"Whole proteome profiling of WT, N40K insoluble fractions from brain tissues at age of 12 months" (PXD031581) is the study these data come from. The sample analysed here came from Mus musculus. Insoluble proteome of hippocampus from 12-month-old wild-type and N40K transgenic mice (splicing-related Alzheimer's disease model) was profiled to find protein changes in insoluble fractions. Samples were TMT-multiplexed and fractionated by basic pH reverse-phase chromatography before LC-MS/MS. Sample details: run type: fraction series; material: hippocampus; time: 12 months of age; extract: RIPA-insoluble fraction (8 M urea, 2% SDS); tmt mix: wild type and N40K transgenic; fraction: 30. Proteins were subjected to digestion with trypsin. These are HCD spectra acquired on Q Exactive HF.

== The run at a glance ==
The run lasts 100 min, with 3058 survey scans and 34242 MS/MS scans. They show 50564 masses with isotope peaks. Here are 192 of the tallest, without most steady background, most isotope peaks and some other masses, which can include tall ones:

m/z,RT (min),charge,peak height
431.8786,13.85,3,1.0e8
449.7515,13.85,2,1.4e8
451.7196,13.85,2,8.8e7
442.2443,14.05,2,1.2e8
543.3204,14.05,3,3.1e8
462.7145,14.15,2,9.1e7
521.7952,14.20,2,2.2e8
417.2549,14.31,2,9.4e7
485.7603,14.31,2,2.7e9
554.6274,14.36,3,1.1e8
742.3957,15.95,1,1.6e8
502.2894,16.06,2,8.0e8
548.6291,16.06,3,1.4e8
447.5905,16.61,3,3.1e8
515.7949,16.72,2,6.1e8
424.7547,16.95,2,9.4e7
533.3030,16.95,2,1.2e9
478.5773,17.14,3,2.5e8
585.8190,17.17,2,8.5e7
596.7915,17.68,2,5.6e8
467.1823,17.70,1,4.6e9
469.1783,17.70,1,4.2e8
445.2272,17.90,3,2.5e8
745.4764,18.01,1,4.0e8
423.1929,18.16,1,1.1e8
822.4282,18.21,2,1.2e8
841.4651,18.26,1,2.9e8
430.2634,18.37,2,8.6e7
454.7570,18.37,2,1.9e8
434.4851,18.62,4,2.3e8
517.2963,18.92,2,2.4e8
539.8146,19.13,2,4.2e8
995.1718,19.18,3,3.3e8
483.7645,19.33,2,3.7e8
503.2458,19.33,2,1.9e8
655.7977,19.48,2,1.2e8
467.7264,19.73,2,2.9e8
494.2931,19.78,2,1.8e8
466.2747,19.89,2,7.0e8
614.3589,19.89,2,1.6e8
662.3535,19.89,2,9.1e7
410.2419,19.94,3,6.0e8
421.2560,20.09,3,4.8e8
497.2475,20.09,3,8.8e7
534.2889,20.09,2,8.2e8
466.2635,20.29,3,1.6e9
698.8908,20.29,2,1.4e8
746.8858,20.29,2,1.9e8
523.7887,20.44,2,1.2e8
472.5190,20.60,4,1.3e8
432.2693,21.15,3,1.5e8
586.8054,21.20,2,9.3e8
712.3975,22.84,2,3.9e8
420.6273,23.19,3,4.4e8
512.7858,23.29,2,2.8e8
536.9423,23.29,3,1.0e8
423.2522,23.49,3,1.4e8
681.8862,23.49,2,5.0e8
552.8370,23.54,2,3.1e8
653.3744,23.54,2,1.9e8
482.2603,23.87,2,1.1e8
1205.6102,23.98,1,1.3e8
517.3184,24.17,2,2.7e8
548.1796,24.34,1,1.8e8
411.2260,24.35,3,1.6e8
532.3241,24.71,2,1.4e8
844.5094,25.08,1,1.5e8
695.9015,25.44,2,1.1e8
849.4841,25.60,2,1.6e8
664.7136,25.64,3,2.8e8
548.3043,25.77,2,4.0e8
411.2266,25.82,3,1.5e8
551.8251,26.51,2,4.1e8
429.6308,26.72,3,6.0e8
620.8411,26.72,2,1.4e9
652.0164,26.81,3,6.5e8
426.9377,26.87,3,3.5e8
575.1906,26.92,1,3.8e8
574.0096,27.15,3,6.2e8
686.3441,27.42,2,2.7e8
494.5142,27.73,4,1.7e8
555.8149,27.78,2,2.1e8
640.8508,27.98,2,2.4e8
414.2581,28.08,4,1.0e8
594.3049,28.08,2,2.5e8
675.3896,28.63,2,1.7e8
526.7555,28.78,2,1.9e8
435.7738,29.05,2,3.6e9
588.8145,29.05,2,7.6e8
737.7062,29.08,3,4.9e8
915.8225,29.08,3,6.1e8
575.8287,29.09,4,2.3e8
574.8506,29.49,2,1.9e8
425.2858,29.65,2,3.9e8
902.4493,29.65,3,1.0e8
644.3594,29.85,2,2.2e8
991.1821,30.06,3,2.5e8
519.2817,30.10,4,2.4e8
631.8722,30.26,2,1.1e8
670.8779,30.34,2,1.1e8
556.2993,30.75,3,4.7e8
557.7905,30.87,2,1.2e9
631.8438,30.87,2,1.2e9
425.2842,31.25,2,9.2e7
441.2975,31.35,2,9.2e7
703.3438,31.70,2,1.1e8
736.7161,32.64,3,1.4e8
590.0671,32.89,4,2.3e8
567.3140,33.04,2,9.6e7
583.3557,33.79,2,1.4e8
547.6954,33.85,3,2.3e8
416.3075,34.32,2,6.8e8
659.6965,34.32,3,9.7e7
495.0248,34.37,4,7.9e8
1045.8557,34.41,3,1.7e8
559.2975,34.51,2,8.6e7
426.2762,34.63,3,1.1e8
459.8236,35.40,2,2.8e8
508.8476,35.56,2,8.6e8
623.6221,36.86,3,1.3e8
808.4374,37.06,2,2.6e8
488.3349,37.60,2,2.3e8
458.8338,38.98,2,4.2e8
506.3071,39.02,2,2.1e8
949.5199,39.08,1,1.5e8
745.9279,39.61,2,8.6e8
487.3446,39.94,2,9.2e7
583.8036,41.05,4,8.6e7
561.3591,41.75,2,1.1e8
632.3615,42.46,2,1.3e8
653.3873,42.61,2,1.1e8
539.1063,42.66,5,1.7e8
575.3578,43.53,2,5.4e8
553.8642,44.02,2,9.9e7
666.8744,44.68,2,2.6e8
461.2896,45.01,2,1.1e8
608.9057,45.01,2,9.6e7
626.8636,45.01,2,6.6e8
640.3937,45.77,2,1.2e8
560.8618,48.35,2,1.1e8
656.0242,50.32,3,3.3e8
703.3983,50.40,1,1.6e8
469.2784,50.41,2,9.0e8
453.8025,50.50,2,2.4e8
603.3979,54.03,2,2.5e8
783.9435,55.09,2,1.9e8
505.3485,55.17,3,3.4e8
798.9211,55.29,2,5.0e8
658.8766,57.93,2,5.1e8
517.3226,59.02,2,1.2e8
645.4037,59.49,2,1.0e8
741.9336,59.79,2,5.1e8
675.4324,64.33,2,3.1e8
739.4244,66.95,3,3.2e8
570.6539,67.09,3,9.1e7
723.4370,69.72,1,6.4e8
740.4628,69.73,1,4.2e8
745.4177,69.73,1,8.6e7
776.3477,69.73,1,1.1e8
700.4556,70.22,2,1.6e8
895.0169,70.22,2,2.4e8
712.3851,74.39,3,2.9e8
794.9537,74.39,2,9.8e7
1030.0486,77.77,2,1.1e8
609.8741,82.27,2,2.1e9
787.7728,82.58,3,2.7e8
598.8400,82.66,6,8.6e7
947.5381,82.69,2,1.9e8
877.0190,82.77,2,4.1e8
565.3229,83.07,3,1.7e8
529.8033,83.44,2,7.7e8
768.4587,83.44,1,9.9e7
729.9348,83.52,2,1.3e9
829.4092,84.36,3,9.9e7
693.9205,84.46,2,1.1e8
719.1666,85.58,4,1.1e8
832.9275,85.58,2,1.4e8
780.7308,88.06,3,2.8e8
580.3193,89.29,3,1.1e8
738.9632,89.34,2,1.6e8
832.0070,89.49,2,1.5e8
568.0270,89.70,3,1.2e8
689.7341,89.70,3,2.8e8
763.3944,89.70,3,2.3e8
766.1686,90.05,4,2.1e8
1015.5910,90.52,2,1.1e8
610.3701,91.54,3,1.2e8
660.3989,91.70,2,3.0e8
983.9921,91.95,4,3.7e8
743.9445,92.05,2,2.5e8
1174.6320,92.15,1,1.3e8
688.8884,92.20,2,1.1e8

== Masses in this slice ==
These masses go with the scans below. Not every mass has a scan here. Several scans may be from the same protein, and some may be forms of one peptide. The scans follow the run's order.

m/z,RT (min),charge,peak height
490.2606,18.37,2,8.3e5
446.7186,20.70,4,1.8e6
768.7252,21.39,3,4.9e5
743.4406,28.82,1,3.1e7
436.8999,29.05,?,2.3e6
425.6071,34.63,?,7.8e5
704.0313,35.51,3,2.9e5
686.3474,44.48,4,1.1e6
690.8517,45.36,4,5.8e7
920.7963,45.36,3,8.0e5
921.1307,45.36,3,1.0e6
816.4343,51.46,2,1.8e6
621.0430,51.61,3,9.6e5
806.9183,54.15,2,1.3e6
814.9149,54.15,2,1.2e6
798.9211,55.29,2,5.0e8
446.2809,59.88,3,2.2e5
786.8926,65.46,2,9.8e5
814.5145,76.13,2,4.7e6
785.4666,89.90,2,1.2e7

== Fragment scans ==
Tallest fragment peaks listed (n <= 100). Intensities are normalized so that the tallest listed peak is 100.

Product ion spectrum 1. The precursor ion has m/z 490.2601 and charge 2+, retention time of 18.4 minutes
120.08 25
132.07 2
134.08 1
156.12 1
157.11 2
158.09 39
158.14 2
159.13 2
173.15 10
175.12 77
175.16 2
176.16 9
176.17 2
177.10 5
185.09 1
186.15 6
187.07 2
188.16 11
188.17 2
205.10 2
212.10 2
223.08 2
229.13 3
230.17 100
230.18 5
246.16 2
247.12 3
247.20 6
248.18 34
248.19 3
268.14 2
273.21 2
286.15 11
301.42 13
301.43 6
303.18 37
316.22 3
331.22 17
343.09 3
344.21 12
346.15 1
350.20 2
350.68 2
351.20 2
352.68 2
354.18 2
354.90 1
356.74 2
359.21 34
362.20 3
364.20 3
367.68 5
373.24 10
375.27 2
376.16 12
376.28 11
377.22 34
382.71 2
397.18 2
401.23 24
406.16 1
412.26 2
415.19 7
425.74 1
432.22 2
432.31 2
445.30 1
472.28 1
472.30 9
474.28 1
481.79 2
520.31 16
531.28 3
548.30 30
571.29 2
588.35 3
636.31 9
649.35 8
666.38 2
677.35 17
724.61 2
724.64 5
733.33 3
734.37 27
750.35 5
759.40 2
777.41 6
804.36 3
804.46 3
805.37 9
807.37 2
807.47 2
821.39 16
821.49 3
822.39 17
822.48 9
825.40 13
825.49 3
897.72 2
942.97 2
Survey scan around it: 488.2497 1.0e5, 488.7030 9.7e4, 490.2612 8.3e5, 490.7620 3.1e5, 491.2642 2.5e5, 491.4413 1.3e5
First choice: [TMT6plex]-NGFEGAR (prob. 0.99)
Annotation:
m/z 230.17: intact tag
m/z 175.12: y1
m/z 158.09: y1-NH3
m/z 303.18: y3
m/z 548.30: b3
m/z 734.37: b5
m/z 120.08: imm F
m/z 401.23: b2
m/z 677.35: b4
m/z 520.31: a3
m/z 344.21: b1
m/z 286.15: y3-NH3
m/z 373.24: a2
m/z 636.31: y6
m/z 649.35: a4
m/z 415.19: y4-NH3
m/z 177.10: GF-CO internal
m/z 316.22: a1
m/z 229.13: y2-NH3
m/z 531.28: b3-NH3
m/z 432.22: y4
m/z 246.16: y2
m/z 205.10: GF internal
m/z 187.07: EG internal
m/z 157.11: y1-H2O

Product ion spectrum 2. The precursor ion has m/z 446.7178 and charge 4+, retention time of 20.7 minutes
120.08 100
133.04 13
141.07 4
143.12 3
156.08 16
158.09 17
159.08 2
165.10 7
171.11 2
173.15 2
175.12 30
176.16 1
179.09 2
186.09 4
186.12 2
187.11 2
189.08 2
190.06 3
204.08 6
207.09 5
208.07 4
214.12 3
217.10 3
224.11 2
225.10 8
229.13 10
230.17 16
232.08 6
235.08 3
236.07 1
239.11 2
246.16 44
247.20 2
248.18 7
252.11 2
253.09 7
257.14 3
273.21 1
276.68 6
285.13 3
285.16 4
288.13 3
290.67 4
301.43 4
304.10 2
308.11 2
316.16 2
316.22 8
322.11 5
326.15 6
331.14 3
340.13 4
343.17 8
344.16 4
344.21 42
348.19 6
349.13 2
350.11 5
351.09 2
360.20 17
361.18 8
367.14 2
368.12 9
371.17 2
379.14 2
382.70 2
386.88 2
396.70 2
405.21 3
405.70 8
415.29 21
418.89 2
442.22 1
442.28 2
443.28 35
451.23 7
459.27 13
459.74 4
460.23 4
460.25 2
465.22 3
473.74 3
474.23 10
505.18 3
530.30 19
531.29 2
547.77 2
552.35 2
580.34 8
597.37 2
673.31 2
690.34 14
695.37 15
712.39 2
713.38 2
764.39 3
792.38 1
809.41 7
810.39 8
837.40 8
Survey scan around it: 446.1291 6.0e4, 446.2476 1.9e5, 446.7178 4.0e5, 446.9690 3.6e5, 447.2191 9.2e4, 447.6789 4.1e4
First choice: [TMT6plex]-NVHDN[Deamidated]HFC[Carbamidomethyl]AVNAR (prob. 0.90)
Annotation:
m/z 120.08: imm F
m/z 246.16: y2
m/z 344.21: b1
m/z 443.28: b2
m/z 175.12: y1
m/z 415.29: a2
m/z 530.30: y5
m/z 158.09: y1-NH3
m/z 360.20: y3
m/z 230.17: intact tag
m/z 695.37: b4
m/z 690.34: y6
m/z 133.04: imm C(cam)
m/z 459.27: y4
m/z 474.23: b6^2
m/z 229.13: y2-NH3
m/z 368.12: HDN[Deamidated] internal
m/z 225.10: HD-CO internal
m/z 837.40: y7
m/z 316.22: a1
m/z 580.34: b3
m/z 343.17: y3-NH3
m/z 810.39: b5
m/z 405.70: b5^2
m/z 253.09: HD internal
m/z 348.19: b4^2
m/z 204.08: C[Carbamidomethyl]A-CO internal
m/z 232.08: C[Carbamidomethyl]A internal
m/z 285.16: AVN internal
m/z 186.09: NA internal
m/z 290.67: b3^2
m/z 257.14: y5-NH3^2
m/z 143.12: AV-CO internal
m/z 214.12: VN internal
m/z 331.14: C[Carbamidomethyl]AV internal
m/z 285.13: HF internal
m/z 465.22: b6-H2O^2
m/z 505.18: HDN[Deamidated]H internal
m/z 379.14: FC[Carbamidomethyl]A internal
m/z 552.35: a3
m/z 308.11: FC[Carbamidomethyl] internal
m/z 673.31: y6-NH3
m/z 171.11: AV internal
m/z 547.77: b7^2
m/z 186.12: VN-CO internal
m/z 396.70: b5-H2O^2
m/z 792.38: b5-H2O

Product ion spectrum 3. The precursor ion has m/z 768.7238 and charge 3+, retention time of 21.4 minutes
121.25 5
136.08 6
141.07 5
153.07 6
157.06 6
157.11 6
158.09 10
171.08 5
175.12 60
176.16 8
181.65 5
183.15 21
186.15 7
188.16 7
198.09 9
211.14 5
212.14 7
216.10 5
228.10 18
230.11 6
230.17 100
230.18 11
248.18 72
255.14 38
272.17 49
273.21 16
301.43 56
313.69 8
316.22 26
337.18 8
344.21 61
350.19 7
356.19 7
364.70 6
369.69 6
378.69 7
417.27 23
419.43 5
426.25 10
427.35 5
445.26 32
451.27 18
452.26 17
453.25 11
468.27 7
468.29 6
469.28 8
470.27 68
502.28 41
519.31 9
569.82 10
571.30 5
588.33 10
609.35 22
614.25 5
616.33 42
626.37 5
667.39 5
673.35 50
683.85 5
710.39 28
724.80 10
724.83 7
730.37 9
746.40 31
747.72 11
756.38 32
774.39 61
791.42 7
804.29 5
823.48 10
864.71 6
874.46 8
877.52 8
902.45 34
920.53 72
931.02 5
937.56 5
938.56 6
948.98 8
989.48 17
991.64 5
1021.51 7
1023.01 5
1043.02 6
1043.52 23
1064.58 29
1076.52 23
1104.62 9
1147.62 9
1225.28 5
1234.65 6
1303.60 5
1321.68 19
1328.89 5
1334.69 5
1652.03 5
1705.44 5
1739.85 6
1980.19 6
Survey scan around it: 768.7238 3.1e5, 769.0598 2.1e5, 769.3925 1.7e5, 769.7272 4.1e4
First choice: [TMT6plex]-NTGNGTQSSM[Oxidation]GSPLTRPTPR (prob. 0.99)
Annotation:
m/z 230.17: intact tag
m/z 920.53: y8-NH3
m/z 470.27: y4
m/z 344.21: b1
m/z 774.39: b6
m/z 175.12: y1
m/z 673.35: b5
m/z 272.17: y2
m/z 616.33: b4
m/z 502.28: b3
m/z 255.14: y2-NH3
m/z 902.45: b7
m/z 756.38: b6-H2O
m/z 445.26: b2
m/z 746.40: a6
m/z 1064.58: y10-NH3
m/z 710.39: y6-NH3
m/z 316.22: a1
m/z 1076.52: b9
m/z 417.27: a2
m/z 609.35: y5-NH3
m/z 183.15: PL-CO internal
m/z 989.48: b8
m/z 452.26: y4-H2O
m/z 453.25: y4-NH3
m/z 588.33: a4
m/z 158.09: y1-NH3
m/z 823.48: y7-NH3
m/z 198.09: QS-H2O internal
m/z 313.69: y5^2
m/z 874.46: a7
m/z 469.28: y8^2
m/z 356.19: y3-NH3
m/z 468.29: PLTR internal
m/z 938.56: y8 iso1
m/z 157.11: y1-H2O
m/z 230.11: TQ internal
m/z 1303.60: b12-CH4SO
m/z 626.37: y5
m/z 211.14: PL internal
m/z 937.56: y8
m/z 216.10: QS internal

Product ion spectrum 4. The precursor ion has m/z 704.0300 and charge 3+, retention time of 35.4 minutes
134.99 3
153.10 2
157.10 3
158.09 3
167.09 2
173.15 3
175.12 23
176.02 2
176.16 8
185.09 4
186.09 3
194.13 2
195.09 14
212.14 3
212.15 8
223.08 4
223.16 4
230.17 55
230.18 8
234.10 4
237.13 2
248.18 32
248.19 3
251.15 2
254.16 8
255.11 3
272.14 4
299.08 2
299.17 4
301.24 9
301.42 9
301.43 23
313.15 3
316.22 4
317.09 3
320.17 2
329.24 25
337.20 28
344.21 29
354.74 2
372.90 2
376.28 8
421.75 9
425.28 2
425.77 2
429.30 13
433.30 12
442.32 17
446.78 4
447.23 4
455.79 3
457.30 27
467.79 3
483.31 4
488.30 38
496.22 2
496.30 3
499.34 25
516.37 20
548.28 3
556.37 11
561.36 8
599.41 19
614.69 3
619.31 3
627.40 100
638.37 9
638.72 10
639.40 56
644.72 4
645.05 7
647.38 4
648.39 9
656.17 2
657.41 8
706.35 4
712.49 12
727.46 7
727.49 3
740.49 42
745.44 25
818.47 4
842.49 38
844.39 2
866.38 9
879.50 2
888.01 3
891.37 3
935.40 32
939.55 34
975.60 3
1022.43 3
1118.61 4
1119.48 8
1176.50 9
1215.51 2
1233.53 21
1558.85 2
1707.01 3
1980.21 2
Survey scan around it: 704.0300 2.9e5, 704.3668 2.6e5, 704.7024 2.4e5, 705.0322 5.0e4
First choice: [TMT6plex]-VLGQLHGGPSS[Dehydrated]C[Carbamidomethyl]SATGTNR (prob. 0.85); alternatively something else (prob. 0.15)
Annotation:
m/z 627.40: b4
m/z 230.17: intact tag
m/z 740.49: b5
m/z 935.40: y9
m/z 329.24: b1
m/z 499.34: b3
m/z 175.12: y1
m/z 1233.53: y13
m/z 599.41: a4
m/z 442.32: b2
m/z 712.49: a5
m/z 866.38: y8
m/z 1176.50: y12
m/z 301.24: a1
m/z 1119.48: y11
m/z 299.17: LGQ internal
m/z 447.23: y4
m/z 272.14: y2-NH3
m/z 706.35: y7
m/z 317.09: SS[Dehydrated]C[Carbamidomethyl] internal
m/z 496.30: b8^2
m/z 158.09: y1-NH3
m/z 467.79: b7^2
m/z 619.31: y6
m/z 1022.43: y10
m/z 548.28: y5
m/z 299.08: SS[Dehydrated]C[Carbamidomethyl]-H2O internal
m/z 1215.51: y13-H2O

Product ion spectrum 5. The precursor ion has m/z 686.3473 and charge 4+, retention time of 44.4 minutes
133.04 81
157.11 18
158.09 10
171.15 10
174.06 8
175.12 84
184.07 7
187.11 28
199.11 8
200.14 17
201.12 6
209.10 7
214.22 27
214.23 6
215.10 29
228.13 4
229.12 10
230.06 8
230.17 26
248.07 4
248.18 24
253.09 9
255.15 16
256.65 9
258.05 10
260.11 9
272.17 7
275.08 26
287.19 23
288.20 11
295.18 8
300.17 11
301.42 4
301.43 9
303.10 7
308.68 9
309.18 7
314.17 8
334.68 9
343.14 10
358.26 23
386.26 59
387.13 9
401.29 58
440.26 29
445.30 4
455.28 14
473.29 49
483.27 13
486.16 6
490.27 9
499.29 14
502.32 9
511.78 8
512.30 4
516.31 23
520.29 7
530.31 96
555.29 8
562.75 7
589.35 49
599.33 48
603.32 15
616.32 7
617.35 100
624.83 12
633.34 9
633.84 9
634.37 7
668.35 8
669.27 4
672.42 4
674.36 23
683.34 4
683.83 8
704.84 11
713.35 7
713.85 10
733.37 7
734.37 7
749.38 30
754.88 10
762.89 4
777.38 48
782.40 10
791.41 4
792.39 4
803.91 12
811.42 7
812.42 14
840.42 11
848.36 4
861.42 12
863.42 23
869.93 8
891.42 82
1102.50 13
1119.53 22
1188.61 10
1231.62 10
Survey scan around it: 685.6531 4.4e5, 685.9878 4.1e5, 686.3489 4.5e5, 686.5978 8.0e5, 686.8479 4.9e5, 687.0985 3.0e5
First choice: [TMT6plex]-GVSGSC[Carbamidomethyl]NIDVVC[Carbamidomethyl]PEGD[Dehydrated]GRRDIIR (prob. 0.80); alternatively something else (prob. 0.20)
Annotation:
m/z 617.35: b5
m/z 530.31: b4
m/z 175.12: y1
m/z 891.42: b7
m/z 133.04: imm C(cam)
m/z 386.26: b2
m/z 401.29: y3
m/z 589.35: a5
m/z 473.29: b3
m/z 777.38: b6
m/z 599.33: b5-H2O
m/z 749.38: a6
m/z 215.10: DV internal
m/z 187.11: VS internal
m/z 275.08: C[Carbamidomethyl]N internal
m/z 230.17: intact tag
m/z 516.31: y4
m/z 287.19: b1
m/z 358.26: a2
m/z 863.42: a7
m/z 1119.53: b9
m/z 157.11: y1-H2O
m/z 200.14: NI-CO internal
m/z 455.28: b3-H2O
m/z 812.42: y14^2
m/z 499.29: y4-NH3
m/z 483.27: y8-NH3^2
m/z 1102.50: b9-NH3
m/z 861.42: y15-NH3^2
m/z 803.91: y14-NH3^2
m/z 624.83: y11-NH3^2
m/z 704.84: y12-NH3^2
m/z 288.20: y2
m/z 229.12: ID internal
m/z 158.09: y1-NH3
m/z 713.85: y12^2 iso1
m/z 633.84: y11^2 iso1
m/z 502.32: a4
m/z 260.11: VC[Carbamidomethyl] internal
m/z 633.34: y11^2
m/z 387.13: C[Carbamidomethyl]PE internal
m/z 314.17: DVV internal
m/z 511.78: y9-NH3^2
m/z 869.93: y15^2
m/z 230.06: SC[Carbamidomethyl]-H2O internal
m/z 520.29: y9^2
m/z 713.35: y12^2
m/z 201.12: ID-CO internal
m/z 762.89: y13^2
m/z 672.42: y5
m/z 228.13: NI internal
m/z 248.07: SC[Carbamidomethyl] internal
m/z 512.30: b4-H2O
m/z 445.30: a3

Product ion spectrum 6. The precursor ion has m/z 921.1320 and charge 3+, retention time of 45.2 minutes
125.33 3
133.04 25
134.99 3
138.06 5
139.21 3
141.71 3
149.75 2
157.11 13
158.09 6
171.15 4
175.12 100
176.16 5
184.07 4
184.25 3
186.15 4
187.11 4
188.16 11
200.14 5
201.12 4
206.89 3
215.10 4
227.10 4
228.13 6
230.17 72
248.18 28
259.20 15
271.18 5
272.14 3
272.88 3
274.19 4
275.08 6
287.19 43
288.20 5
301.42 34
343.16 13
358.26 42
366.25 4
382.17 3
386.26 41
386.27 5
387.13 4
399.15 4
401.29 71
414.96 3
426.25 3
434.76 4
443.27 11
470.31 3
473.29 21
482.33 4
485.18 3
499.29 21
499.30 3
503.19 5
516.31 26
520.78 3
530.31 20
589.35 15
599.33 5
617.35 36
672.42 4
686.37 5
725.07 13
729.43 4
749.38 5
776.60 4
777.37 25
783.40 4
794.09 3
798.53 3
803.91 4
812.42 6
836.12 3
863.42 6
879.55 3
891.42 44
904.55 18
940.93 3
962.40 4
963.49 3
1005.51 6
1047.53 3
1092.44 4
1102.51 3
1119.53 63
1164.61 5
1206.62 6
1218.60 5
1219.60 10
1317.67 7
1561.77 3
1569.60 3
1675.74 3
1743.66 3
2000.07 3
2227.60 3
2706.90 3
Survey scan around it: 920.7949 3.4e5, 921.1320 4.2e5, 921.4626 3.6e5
First choice: [TMT6plex]-GVSGSC[Carbamidomethyl]NIDVVC[Carbamidomethyl]PEGDGRRDIIR as its M+1 isotope (prob. 0.98)
Annotation:
m/z 175.12: y1
m/z 230.17: intact tag
m/z 401.29: y3
m/z 1119.53: b9
m/z 891.42: b7
m/z 287.19: b1
m/z 358.26: a2
m/z 386.26: b2
m/z 617.35: b5
m/z 516.31: y4
m/z 777.37: b6
m/z 133.04: imm C(cam)
m/z 473.29: b3
m/z 499.29: y4-NH3
m/z 530.31: b4
m/z 589.35: a5
m/z 259.20: a1
m/z 157.11: y1-H2O
m/z 343.16: NID internal
m/z 443.27: y7^2
m/z 1219.60: b10 iso1
m/z 1317.67: b11
m/z 158.09: y1-NH3
m/z 863.42: a7
m/z 812.42: y14-H2O^2
m/z 275.08: C[Carbamidomethyl]N internal
m/z 228.13: NI internal
m/z 288.20: y2
m/z 599.33: b5-H2O
m/z 749.38: a6
m/z 271.18: y2-NH3
m/z 1218.60: b10
m/z 200.14: NI-CO internal
m/z 503.19: C[Carbamidomethyl]NID internal
m/z 187.11: VS internal
m/z 227.10: PE internal
m/z 672.42: y5
m/z 399.15: PEGD internal
m/z 387.13: C[Carbamidomethyl]PE internal
m/z 434.76: y7-NH3^2
m/z 215.10: DV internal
m/z 520.78: y9-NH3^2
m/z 272.14: RD internal

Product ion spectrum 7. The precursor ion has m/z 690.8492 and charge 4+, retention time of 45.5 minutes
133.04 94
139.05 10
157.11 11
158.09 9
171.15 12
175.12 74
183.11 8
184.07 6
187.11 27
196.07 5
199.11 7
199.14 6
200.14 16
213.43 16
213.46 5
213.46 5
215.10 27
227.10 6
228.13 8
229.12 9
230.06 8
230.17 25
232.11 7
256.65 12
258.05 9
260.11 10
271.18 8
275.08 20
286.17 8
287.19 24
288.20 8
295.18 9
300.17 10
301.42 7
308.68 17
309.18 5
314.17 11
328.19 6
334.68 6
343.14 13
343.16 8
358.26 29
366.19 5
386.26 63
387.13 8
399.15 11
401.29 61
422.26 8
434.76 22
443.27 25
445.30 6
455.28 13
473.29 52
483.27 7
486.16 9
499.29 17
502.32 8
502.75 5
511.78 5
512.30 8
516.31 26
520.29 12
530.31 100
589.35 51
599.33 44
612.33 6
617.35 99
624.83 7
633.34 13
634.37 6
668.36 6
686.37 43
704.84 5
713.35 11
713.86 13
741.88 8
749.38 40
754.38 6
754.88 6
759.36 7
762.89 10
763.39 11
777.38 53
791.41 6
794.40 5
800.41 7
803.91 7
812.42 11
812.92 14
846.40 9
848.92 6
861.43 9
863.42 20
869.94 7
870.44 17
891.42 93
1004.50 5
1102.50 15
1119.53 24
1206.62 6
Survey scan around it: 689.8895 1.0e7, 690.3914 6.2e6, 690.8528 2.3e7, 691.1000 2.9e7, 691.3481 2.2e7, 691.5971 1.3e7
First choice: [TMT6plex]-GVSGSC[Carbamidomethyl]NIDVVC[Carbamidomethyl]PEGDGRRDIIR (prob. 0.99)
Annotation:
m/z 530.31: b4
m/z 617.35: b5
m/z 133.04: imm C(cam)
m/z 891.42: b7
m/z 175.12: y1
m/z 386.26: b2
m/z 401.29: y3
m/z 777.38: b6
m/z 473.29: b3
m/z 589.35: a5
m/z 599.33: b5-H2O
m/z 749.38: a6
m/z 358.26: a2
m/z 215.10: DV internal
m/z 187.11: VS internal
m/z 516.31: y4
m/z 230.17: intact tag
m/z 443.27: y7^2
m/z 287.19: b1
m/z 1119.53: b9
m/z 434.76: y7-NH3^2
m/z 275.08: C[Carbamidomethyl]N internal
m/z 863.42: a7
m/z 499.29: y4-NH3
m/z 870.44: y15-NH3^2
m/z 200.14: NI-CO internal
m/z 1102.50: b9-NH3
m/z 812.92: y14-NH3^2
m/z 633.34: y11-H2O^2
m/z 713.86: y12-H2O^2 iso1
m/z 455.28: b3-H2O
m/z 171.15: VV-CO internal
m/z 520.29: y9-H2O^2
m/z 157.11: y1-H2O
m/z 314.17: DVV internal
m/z 399.15: PEGD internal
m/z 713.35: y12-H2O^2
m/z 812.42: y14-H2O^2
m/z 763.39: y13-NH3^2
m/z 260.11: VC[Carbamidomethyl] internal
m/z 762.89: y13-H2O^2
m/z 229.12: ID internal
m/z 158.09: y1-NH3
m/z 271.18: y2-NH3
m/z 387.13: C[Carbamidomethyl]PE internal
m/z 502.32: a4
m/z 228.13: NI internal
m/z 288.20: y2
m/z 343.16: NID internal
m/z 512.30: b4-H2O
m/z 199.11: PE-CO internal
m/z 232.11: VC[Carbamidomethyl]-CO internal
m/z 759.36: b6-H2O
m/z 869.94: y15-H2O^2
m/z 445.30: a3
m/z 328.19: IDV internal
m/z 227.10: PE internal
m/z 199.14: VV internal
m/z 1004.50: b8

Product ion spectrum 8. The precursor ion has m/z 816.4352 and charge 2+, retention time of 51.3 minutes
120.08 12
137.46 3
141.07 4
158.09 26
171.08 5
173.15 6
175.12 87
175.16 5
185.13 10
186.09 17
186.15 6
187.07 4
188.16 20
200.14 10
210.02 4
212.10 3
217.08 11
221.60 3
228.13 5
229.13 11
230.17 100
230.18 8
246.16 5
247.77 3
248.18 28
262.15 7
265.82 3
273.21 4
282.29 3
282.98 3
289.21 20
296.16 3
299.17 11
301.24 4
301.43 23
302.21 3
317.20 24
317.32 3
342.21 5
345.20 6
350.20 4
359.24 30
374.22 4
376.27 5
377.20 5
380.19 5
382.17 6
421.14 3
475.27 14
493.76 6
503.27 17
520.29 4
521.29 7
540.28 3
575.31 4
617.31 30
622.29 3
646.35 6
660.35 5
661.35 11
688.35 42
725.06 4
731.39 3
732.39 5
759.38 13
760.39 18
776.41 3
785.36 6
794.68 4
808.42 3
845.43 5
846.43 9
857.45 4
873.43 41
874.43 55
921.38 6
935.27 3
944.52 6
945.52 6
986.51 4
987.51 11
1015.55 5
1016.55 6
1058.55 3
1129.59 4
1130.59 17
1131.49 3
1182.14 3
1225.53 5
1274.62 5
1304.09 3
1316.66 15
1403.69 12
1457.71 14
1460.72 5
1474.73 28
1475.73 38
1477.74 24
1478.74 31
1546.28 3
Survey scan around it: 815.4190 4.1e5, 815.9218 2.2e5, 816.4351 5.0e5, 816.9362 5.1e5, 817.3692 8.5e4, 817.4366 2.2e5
First choice: [TMT6plex]-SGENAANIASELAR (prob. 0.99)
Annotation:
m/z 230.17: intact tag
m/z 175.12: y1
m/z 688.35: b5
m/z 873.43: b7
m/z 359.24: y3
m/z 617.31: b4
m/z 158.09: y1-NH3
m/z 317.20: b1
m/z 289.21: a1
m/z 503.27: b3
m/z 475.27: a3
m/z 759.38: b6
m/z 229.13: y2-NH3
m/z 299.17: ANI internal
m/z 646.35: y6
m/z 945.52: y9 iso1
m/z 944.52: y9
m/z 1016.55: y10 iso1
m/z 845.43: a7
m/z 1015.55: y10
m/z 660.35: a5
m/z 342.21: y3-NH3
m/z 246.16: y2
m/z 374.22: b2
m/z 1129.59: y11
m/z 575.31: y5
m/z 986.51: b8
m/z 731.39: a6

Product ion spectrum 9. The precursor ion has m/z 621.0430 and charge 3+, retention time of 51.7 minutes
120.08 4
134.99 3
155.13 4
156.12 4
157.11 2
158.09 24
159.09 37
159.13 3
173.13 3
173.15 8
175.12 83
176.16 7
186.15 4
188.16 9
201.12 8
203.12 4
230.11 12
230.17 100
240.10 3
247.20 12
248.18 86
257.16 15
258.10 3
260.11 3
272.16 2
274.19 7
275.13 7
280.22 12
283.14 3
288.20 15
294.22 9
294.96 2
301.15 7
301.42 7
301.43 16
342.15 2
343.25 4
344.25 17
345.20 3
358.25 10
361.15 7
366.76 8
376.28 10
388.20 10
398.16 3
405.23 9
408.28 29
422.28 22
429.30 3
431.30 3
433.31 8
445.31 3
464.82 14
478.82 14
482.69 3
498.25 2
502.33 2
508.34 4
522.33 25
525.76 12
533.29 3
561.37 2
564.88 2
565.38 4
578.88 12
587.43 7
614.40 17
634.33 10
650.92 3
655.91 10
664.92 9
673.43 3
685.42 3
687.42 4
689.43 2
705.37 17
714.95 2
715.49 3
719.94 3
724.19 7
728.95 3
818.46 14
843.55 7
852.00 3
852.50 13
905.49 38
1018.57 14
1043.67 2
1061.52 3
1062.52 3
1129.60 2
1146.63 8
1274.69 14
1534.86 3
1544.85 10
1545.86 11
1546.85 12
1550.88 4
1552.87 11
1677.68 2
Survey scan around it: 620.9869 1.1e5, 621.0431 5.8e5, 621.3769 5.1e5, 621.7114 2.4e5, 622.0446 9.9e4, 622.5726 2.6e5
First choice: [TMT6plex]-K[TMT6plex]QQISLATQMVR (prob. 0.99)
Annotation:
m/z 230.17: intact tag
m/z 175.12: y1
m/z 905.49: y8
m/z 522.33: b5^2
m/z 158.09: y1-NH3
m/z 422.28: b3^2
m/z 705.37: y6
m/z 614.40: b7^2
m/z 257.16: y2-NH3
m/z 1274.69: y11
m/z 478.82: b4^2
m/z 818.46: y7
m/z 1018.57: y9
m/z 578.88: b6^2
m/z 230.11: TQ internal
m/z 358.25: b2^2
m/z 388.20: y3-NH3
m/z 655.91: b8-H2O^2
m/z 634.33: y5
m/z 405.23: y3
m/z 294.22: b1^2
m/z 664.92: b8^2
m/z 1146.63: y10
m/z 201.12: IS internal
m/z 274.19: y2
m/z 301.15: ATQ internal
m/z 587.43: b1
m/z 361.15: TQM internal
m/z 843.55: b3
m/z 173.13: IS-CO internal
m/z 283.14: ATQ-H2O internal
m/z 715.49: b2
m/z 728.95: b9^2
m/z 260.11: QM internal
m/z 719.94: b9-H2O^2
m/z 533.29: y4
m/z 272.16: SLA internal
m/z 1129.60: y10-NH3
m/z 157.11: y1-H2O
m/z 1043.67: b5

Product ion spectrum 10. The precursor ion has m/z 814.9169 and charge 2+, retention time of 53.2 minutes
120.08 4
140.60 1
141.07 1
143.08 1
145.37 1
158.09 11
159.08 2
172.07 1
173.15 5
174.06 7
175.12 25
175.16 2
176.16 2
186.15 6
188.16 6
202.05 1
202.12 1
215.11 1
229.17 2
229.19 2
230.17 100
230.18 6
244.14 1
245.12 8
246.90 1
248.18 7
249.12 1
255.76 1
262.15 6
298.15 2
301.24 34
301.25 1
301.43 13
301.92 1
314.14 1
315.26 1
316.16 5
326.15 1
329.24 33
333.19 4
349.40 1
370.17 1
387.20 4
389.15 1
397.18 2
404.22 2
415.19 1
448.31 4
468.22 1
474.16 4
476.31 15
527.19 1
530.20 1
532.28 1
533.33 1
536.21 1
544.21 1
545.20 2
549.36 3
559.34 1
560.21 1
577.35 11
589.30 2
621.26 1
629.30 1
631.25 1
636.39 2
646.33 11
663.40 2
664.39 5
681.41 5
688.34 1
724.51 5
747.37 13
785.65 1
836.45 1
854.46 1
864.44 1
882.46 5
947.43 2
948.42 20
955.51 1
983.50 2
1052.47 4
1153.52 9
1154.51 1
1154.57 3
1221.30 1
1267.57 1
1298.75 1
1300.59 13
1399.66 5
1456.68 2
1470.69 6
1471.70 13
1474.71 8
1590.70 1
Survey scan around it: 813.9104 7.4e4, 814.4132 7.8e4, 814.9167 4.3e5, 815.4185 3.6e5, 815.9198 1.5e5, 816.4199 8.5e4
First choice: [TMT6plex]-VFTSW[Dioxidation]TGGGAAASR (prob. 0.90)
Annotation:
m/z 230.17: intact tag
m/z 301.24: a1
m/z 329.24: b1
m/z 175.12: y1
m/z 948.42: y10-NH3
m/z 476.31: b2
m/z 747.37: y9
m/z 1300.59: y13
m/z 158.09: y1-NH3
m/z 646.33: y8
m/z 577.35: b3
m/z 1153.52: y12
m/z 245.12: y2-NH3
m/z 262.15: y2
m/z 882.46: b5
m/z 664.39: b4
m/z 316.16: y3-NH3
m/z 1052.47: y11
m/z 387.20: y4-NH3
m/z 120.08: imm F
m/z 448.31: a2
m/z 333.19: y3
m/z 549.36: a3
m/z 1154.57: b9
m/z 404.22: y4
m/z 589.30: y7
m/z 159.08: TG internal
m/z 983.50: b6
m/z 947.43: y10-H2O
m/z 636.39: a4
m/z 864.44: b5-H2O
m/z 854.46: a5
m/z 244.14: y2-H2O
m/z 143.08: AA internal
m/z 559.34: b3-H2O
m/z 141.07: TG-H2O internal
m/z 955.51: a6
m/z 532.28: y6
m/z 249.12: FT internal
m/z 172.07: GGG internal
m/z 629.30: y8-NH3

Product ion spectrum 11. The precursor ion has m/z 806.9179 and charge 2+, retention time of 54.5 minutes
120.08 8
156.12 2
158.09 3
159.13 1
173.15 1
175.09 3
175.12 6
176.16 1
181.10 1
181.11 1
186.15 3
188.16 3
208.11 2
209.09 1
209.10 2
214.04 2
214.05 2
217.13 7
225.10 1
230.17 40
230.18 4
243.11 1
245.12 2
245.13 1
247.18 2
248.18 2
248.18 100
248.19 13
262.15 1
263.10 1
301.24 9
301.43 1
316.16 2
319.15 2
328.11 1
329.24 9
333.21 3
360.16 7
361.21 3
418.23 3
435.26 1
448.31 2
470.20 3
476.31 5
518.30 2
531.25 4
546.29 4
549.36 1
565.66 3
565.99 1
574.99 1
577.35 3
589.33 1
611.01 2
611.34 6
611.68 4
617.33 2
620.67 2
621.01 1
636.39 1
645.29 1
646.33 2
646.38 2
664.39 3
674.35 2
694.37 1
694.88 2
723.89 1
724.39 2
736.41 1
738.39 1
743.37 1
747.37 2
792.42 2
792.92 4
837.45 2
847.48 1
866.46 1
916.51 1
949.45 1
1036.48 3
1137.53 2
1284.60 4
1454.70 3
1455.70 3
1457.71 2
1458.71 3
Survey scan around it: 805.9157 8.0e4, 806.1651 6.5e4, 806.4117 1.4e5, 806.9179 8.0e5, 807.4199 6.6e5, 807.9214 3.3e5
Compared with scan 10, the neutral mass is about 16.00 Da lighter. Shared peaks include scan 10's b1, b2, b3, b4, y1, y2, y8 and y9. Moved by the same mass: that scan's b5 to 866.46, y11 to 1036.48, y12 to 1137.53, y13 to 1284.60.
First choice: [TMT6plex]-VFTSW[Oxidation]TGGGAAASR (prob. 0.90)
Annotation:
m/z 230.17: intact tag
m/z 329.24: b1
m/z 301.24: a1
m/z 120.08: imm F
m/z 175.12: y1
m/z 476.31: b2
m/z 1284.60: y13
m/z 577.35: b3
m/z 664.39: b4
m/z 158.09: y1-NH3
m/z 1036.48: y11
m/z 646.33: y8
m/z 1137.53: y12
m/z 245.12: y2-NH3
m/z 747.37: y9
m/z 448.31: a2
m/z 646.38: b4-H2O
m/z 316.16: y3-NH3
m/z 866.46: b5
m/z 262.15: y2
m/z 949.45: y10
m/z 636.39: a4
m/z 549.36: a3

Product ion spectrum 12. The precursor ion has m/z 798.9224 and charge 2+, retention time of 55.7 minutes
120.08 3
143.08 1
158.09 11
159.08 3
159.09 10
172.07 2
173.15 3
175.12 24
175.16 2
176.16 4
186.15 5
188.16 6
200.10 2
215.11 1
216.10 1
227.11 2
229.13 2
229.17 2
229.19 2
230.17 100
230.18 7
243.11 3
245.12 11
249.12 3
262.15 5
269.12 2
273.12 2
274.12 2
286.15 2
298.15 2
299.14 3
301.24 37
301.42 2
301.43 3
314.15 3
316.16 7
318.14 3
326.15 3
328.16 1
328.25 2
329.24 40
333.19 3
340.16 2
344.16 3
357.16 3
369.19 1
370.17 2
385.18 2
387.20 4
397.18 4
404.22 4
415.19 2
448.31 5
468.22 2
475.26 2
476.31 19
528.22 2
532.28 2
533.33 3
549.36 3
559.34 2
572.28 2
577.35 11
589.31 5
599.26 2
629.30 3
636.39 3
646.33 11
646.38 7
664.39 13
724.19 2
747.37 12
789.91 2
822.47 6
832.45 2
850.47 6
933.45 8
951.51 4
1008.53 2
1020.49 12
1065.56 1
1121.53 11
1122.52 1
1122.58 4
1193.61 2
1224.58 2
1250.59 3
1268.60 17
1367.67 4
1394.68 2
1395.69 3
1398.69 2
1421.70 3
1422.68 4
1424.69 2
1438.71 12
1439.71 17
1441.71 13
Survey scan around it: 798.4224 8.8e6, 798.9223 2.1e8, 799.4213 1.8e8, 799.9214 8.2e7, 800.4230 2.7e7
Against scan 11, this peptide measures about 15.99 Da lighter. Recurring here: that scan's b1, b2, b3, b4, y1, y2, y8 and y9. Moved by the same mass: that scan's b5 to 850.47, y10 to 933.45, y11 to 1020.49, y12 to 1121.53, y13 to 1268.60.
First choice: [TMT6plex]-VFTSWTGGGAAASR (prob. 0.99)
Annotation:
m/z 230.17: intact tag
m/z 329.24: b1
m/z 301.24: a1
m/z 175.12: y1
m/z 476.31: b2
m/z 1268.60: y13
m/z 664.39: b4
m/z 1020.49: y11
m/z 747.37: y9
m/z 1121.53: y12
m/z 158.09: y1-NH3
m/z 646.33: y8
m/z 245.12: y2-NH3
m/z 577.35: b3
m/z 159.09: imm W
m/z 933.45: y10
m/z 316.16: y3-NH3
m/z 646.38: b4-H2O
m/z 850.47: b5
m/z 822.47: a5
m/z 262.15: y2
m/z 448.31: a2
m/z 589.31: y7
m/z 387.20: y4-NH3
m/z 951.51: b6
m/z 1122.58: b9
m/z 404.22: y4
m/z 636.39: a4
m/z 333.19: y3
m/z 629.30: y8-NH3
m/z 120.08: imm F
m/z 1250.59: y13-H2O
m/z 159.08: TG internal
m/z 549.36: a3
m/z 243.11: GGGA internal
m/z 249.12: FT internal
m/z 559.34: b3-H2O
m/z 1193.61: b10
m/z 475.26: y5
m/z 286.15: y7-H2O^2
m/z 532.28: y6
m/z 832.45: b5-H2O
m/z 789.91: parent-H2O^2
m/z 172.07: GGG internal
m/z 572.28: y7-NH3
m/z 200.10: GAA internal
m/z 273.12: TGGG internal
m/z 1008.53: b7
m/z 274.12: SW internal
m/z 143.08: AA internal
m/z 1065.56: b8
m/z 216.10: TGG internal

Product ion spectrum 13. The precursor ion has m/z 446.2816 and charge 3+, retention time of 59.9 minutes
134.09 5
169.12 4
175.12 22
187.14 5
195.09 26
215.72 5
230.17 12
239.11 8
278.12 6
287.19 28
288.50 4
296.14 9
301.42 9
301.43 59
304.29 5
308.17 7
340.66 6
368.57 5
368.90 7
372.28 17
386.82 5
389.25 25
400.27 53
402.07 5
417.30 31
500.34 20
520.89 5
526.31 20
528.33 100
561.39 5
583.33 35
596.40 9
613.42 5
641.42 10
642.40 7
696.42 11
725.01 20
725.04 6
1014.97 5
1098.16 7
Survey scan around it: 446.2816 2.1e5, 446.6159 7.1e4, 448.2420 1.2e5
First choice: [TMT6plex]-GLQILGHTLR (prob. 0.99)
Annotation:
m/z 528.33: b3
m/z 400.27: b2
m/z 583.33: y5
m/z 287.19: b1
m/z 195.09: GH internal
m/z 389.25: y3
m/z 175.12: y1
m/z 500.34: a3
m/z 526.31: y4
m/z 372.28: a2
m/z 230.17: intact tag
m/z 696.42: y6
m/z 641.42: b4
m/z 296.14: GHT internal
m/z 239.11: HT internal
m/z 308.17: LGH internal
m/z 278.12: GHT-H2O internal
m/z 613.42: a4

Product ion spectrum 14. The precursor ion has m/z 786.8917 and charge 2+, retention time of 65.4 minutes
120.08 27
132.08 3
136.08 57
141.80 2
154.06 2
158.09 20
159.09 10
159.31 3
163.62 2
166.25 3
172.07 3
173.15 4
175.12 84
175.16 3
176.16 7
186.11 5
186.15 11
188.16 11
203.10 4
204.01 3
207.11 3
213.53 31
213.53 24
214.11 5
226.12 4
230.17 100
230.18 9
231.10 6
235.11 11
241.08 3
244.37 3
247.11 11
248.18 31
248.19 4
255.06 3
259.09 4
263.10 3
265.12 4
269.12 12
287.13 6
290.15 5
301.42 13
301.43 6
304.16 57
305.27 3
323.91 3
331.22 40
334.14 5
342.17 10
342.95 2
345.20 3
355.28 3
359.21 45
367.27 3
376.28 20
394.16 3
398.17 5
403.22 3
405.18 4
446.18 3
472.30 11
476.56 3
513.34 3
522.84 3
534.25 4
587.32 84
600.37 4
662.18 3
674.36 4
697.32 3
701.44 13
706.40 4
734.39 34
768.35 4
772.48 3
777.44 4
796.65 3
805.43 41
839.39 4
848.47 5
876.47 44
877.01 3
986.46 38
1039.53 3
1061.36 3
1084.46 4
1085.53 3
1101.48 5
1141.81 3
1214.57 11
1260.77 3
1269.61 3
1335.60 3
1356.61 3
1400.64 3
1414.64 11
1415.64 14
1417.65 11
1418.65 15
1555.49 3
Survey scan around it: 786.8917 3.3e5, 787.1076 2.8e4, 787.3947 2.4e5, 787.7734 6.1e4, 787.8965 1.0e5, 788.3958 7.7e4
First choice: [TMT6plex]-ELDFAAYTEER (prob. 0.99)
Annotation:
m/z 230.17: intact tag
m/z 587.32: b3
m/z 175.12: y1
m/z 136.08: imm Y
m/z 304.16: y2
m/z 359.21: b1
m/z 876.47: b6
m/z 805.43: b5
m/z 331.22: a1
m/z 986.46: y8
m/z 734.39: b4
m/z 120.08: imm F
m/z 158.09: y1-NH3
m/z 247.11: YT-H2O internal
m/z 472.30: b2
m/z 235.11: AY internal
m/z 1214.57: y10
m/z 231.10: TE internal
m/z 287.13: y2-NH3
m/z 290.15: FAA internal
m/z 334.14: DFA internal
m/z 1101.48: y9
m/z 848.47: a6
m/z 534.25: y4
m/z 839.39: y7
m/z 405.18: DFAA internal
m/z 777.44: a5
m/z 265.12: YT internal
m/z 203.10: TE-CO internal
m/z 768.35: y6
m/z 706.40: a4
m/z 1084.46: y9-NH3
m/z 259.09: EE internal
m/z 1039.53: b7
m/z 241.08: EE-H2O internal
m/z 697.32: y5
m/z 207.11: AY-CO internal
m/z 394.16: YTE internal
m/z 1269.61: b9
m/z 263.10: DF internal

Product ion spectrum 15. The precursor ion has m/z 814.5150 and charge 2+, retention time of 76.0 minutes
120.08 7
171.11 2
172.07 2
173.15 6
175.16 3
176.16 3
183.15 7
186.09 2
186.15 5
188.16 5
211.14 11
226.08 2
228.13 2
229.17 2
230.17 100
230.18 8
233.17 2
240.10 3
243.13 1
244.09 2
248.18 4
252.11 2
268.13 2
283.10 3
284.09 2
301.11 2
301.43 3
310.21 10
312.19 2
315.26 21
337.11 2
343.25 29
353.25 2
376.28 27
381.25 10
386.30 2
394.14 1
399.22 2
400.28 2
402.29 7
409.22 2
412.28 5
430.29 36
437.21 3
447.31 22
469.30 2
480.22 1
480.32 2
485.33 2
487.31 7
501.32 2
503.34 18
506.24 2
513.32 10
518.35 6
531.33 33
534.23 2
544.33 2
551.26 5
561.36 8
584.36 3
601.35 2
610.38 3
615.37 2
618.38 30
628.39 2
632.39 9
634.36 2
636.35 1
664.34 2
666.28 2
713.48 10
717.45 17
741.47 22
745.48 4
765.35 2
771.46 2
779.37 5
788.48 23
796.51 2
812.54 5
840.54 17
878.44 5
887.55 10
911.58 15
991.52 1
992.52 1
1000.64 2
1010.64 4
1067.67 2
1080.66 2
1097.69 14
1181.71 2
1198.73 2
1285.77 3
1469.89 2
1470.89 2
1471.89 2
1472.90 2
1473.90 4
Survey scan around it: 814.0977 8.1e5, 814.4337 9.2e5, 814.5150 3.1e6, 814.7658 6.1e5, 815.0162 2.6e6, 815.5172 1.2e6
First choice: [TMT6plex]-LSTPLVAVGNAK[TMT6plex] (prob. 0.99)
Annotation:
m/z 230.17: intact tag
m/z 430.29: b2
m/z 531.33: b3
m/z 618.38: y4
m/z 343.25: b1
m/z 376.28: y1
m/z 788.48: y6
m/z 741.47: b5
m/z 447.31: y2
m/z 315.26: a1
m/z 503.34: a3
m/z 840.54: b6
m/z 717.45: y5
m/z 911.58: b7
m/z 1097.69: y9
m/z 211.14: PL internal
m/z 381.25: PLVA internal
m/z 713.48: a5
m/z 887.55: y7
m/z 310.21: PLV internal
m/z 513.32: b3-H2O
m/z 561.36: y3
m/z 402.29: a2
m/z 183.15: PL-CO internal
m/z 812.54: a6
m/z 412.28: b2-H2O
m/z 1010.64: b8
m/z 1285.77: y11
m/z 610.38: b4-H2O
m/z 171.11: VA internal
m/z 172.07: GN internal
m/z 228.13: AVG internal
m/z 1181.71: b10
m/z 1000.64: y8
m/z 544.33: y3-NH3
m/z 1080.66: y9-NH3
m/z 312.19: TPL internal
m/z 399.22: STPL internal
m/z 480.32: PLVAV internal
m/z 771.46: y6-NH3
m/z 1067.67: b9
m/z 628.39: b4
m/z 601.35: y4-NH3
m/z 186.09: NA internal
m/z 1198.73: y10

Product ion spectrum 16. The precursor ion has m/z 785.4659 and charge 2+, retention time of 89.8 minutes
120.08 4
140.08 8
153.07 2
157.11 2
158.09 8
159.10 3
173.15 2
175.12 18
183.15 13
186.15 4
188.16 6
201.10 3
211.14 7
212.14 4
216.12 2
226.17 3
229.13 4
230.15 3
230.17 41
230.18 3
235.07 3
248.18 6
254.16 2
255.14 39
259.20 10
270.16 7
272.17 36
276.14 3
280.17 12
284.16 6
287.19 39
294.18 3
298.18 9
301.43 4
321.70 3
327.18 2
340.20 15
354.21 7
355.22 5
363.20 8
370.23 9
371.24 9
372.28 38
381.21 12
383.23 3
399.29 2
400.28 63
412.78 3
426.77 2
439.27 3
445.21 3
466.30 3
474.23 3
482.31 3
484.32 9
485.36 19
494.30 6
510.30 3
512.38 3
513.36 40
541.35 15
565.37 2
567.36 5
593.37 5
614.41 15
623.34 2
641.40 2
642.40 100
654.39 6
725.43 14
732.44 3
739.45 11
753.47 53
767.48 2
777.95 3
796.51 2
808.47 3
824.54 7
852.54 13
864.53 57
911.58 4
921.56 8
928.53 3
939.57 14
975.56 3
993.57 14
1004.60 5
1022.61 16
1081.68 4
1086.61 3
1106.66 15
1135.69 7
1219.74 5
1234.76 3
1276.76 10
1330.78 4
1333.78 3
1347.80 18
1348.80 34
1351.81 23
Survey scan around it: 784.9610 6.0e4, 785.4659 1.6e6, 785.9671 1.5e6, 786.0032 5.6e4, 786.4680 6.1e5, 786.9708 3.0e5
First choice: [TMT6plex]-GLIEPISM[Oxidation]IVPR (prob. 0.99)
Annotation:
m/z 642.40: b4
m/z 400.28: b2
m/z 864.53: y8-CH4SO
m/z 753.47: parent-CH4SO^2
m/z 230.17: intact tag
m/z 513.36: b3
m/z 255.14: y2-NH3
m/z 287.19: b1
m/z 372.28: a2
m/z 272.17: y2
m/z 485.36: a3
m/z 175.12: y1
m/z 1022.61: b8-CH4SO
m/z 1106.66: y10-CH4SO
m/z 614.41: a4
m/z 939.57: b7
m/z 993.57: y9-CH4SO
m/z 852.54: b6
m/z 183.15: PI-CO internal
m/z 280.17: PIS-H2O internal
m/z 739.45: b5
m/z 259.20: a1
m/z 371.24: y3
m/z 484.32: y4
m/z 298.18: PIS internal
m/z 921.56: b7-H2O
m/z 158.09: y1-NH3
m/z 824.54: a6
m/z 354.21: y3-NH3
m/z 211.14: PI internal
m/z 1135.69: b9-CH4SO
m/z 654.39: y6-CH4SO
m/z 1219.74: y11-CH4SO
m/z 567.36: y5-CH4SO
m/z 911.58: a7
m/z 1234.76: b10-CH4SO
m/z 235.07: SM[Oxidation] internal
m/z 445.21: PISM[Oxidation] internal
m/z 928.53: y8
m/z 1086.61: b8
m/z 767.48: y7-CH4SO
m/z 254.16: y2-H2O
m/z 157.11: y1-H2O

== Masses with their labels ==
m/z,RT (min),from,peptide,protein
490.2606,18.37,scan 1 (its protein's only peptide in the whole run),[TMT6plex]-NGFEGAR,Pir (rests on one peptide)
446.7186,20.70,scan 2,[TMT6plex]-NVHDN[Deamidated]HFC[Carbamidomethyl]AVNAR,Coro2b
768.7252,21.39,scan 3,[TMT6plex]-NTGNGTQSSM[Oxidation]GSPLTRPTPR,Clasp2
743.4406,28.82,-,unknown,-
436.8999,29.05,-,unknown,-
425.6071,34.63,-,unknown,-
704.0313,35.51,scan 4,[TMT6plex]-VLGQLHGGPSS[Dehydrated]C[Carbamidomethyl]SATGTNR,"Protease 1 (P15636) of Achromobacter lyticus, a contaminant"
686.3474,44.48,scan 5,[TMT6plex]-GVSGSC[Carbamidomethyl]NIDVVC[Carbamidomethyl]PEGD[Dehydrated]GRRDIIR (uncertain),"Protease 1 (P15636) of Achromobacter lyticus, a contaminant, if the peptide is right"
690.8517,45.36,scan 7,[TMT6plex]-GVSGSC[Carbamidomethyl]NIDVVC[Carbamidomethyl]PEGDGRRDIIR,"Protease 1 (P15636) of Achromobacter lyticus, a contaminant"
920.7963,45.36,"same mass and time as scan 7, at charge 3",[TMT6plex]-GVSGSC[Carbamidomethyl]NIDVVC[Carbamidomethyl]PEGDGRRDIIR,"Protease 1 (P15636) of Achromobacter lyticus, a contaminant"
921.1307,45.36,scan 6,[TMT6plex]-GVSGSC[Carbamidomethyl]NIDVVC[Carbamidomethyl]PEGDGRRDIIR as its M+1 isotope,"Protease 1 (P15636) of Achromobacter lyticus, a contaminant"
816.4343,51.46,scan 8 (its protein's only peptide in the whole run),[TMT6plex]-SGENAANIASELAR,Adgrl1 (rests on one peptide)
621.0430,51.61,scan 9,[TMT6plex]-K[TMT6plex]QQISLATQMVR,Cct5
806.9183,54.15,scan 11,[TMT6plex]-VFTSW[Oxidation]TGGGAAASR,"Protease 1 (P15636) of Achromobacter lyticus, a contaminant"
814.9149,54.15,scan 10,[TMT6plex]-VFTSW[Dioxidation]TGGGAAASR,"Protease 1 (P15636) of Achromobacter lyticus, a contaminant"
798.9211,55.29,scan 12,[TMT6plex]-VFTSWTGGGAAASR,"Protease 1 (P15636) of Achromobacter lyticus, a contaminant"
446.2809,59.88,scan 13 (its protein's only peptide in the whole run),[TMT6plex]-GLQILGHTLR,Kcna4 (rests on one peptide)
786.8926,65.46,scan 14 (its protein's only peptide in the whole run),[TMT6plex]-ELDFAAYTEER,Sybu (rests on one peptide)
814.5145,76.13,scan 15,[TMT6plex]-LSTPLVAVGNAK[TMT6plex],Clasp2
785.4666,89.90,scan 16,[TMT6plex]-GLIEPISM[Oxidation]IVPR,Coro2b

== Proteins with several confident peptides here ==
- Scans 2 and 16: 2 peptides of Coronin-2B (Coro2b, Q8BH44). These scans cover residues 39-51 and 348-359 of its 480 residues.
- Scans 3 and 15: 2 peptides of CLIP-associating protein 2 (Clasp2, Q8BRT1). These scans cover residues 435-446 and 873-892 of its 1286 residues.
- Scans 4, 6, 7, 10, 11 and 12: 3 peptides of Protease 1 (P15636, Achromobacter lyticus), a common contaminant. These scans cover residues 206-228, 410-428 and 435-448 of its 653 residues. Scan 5 may belong here too.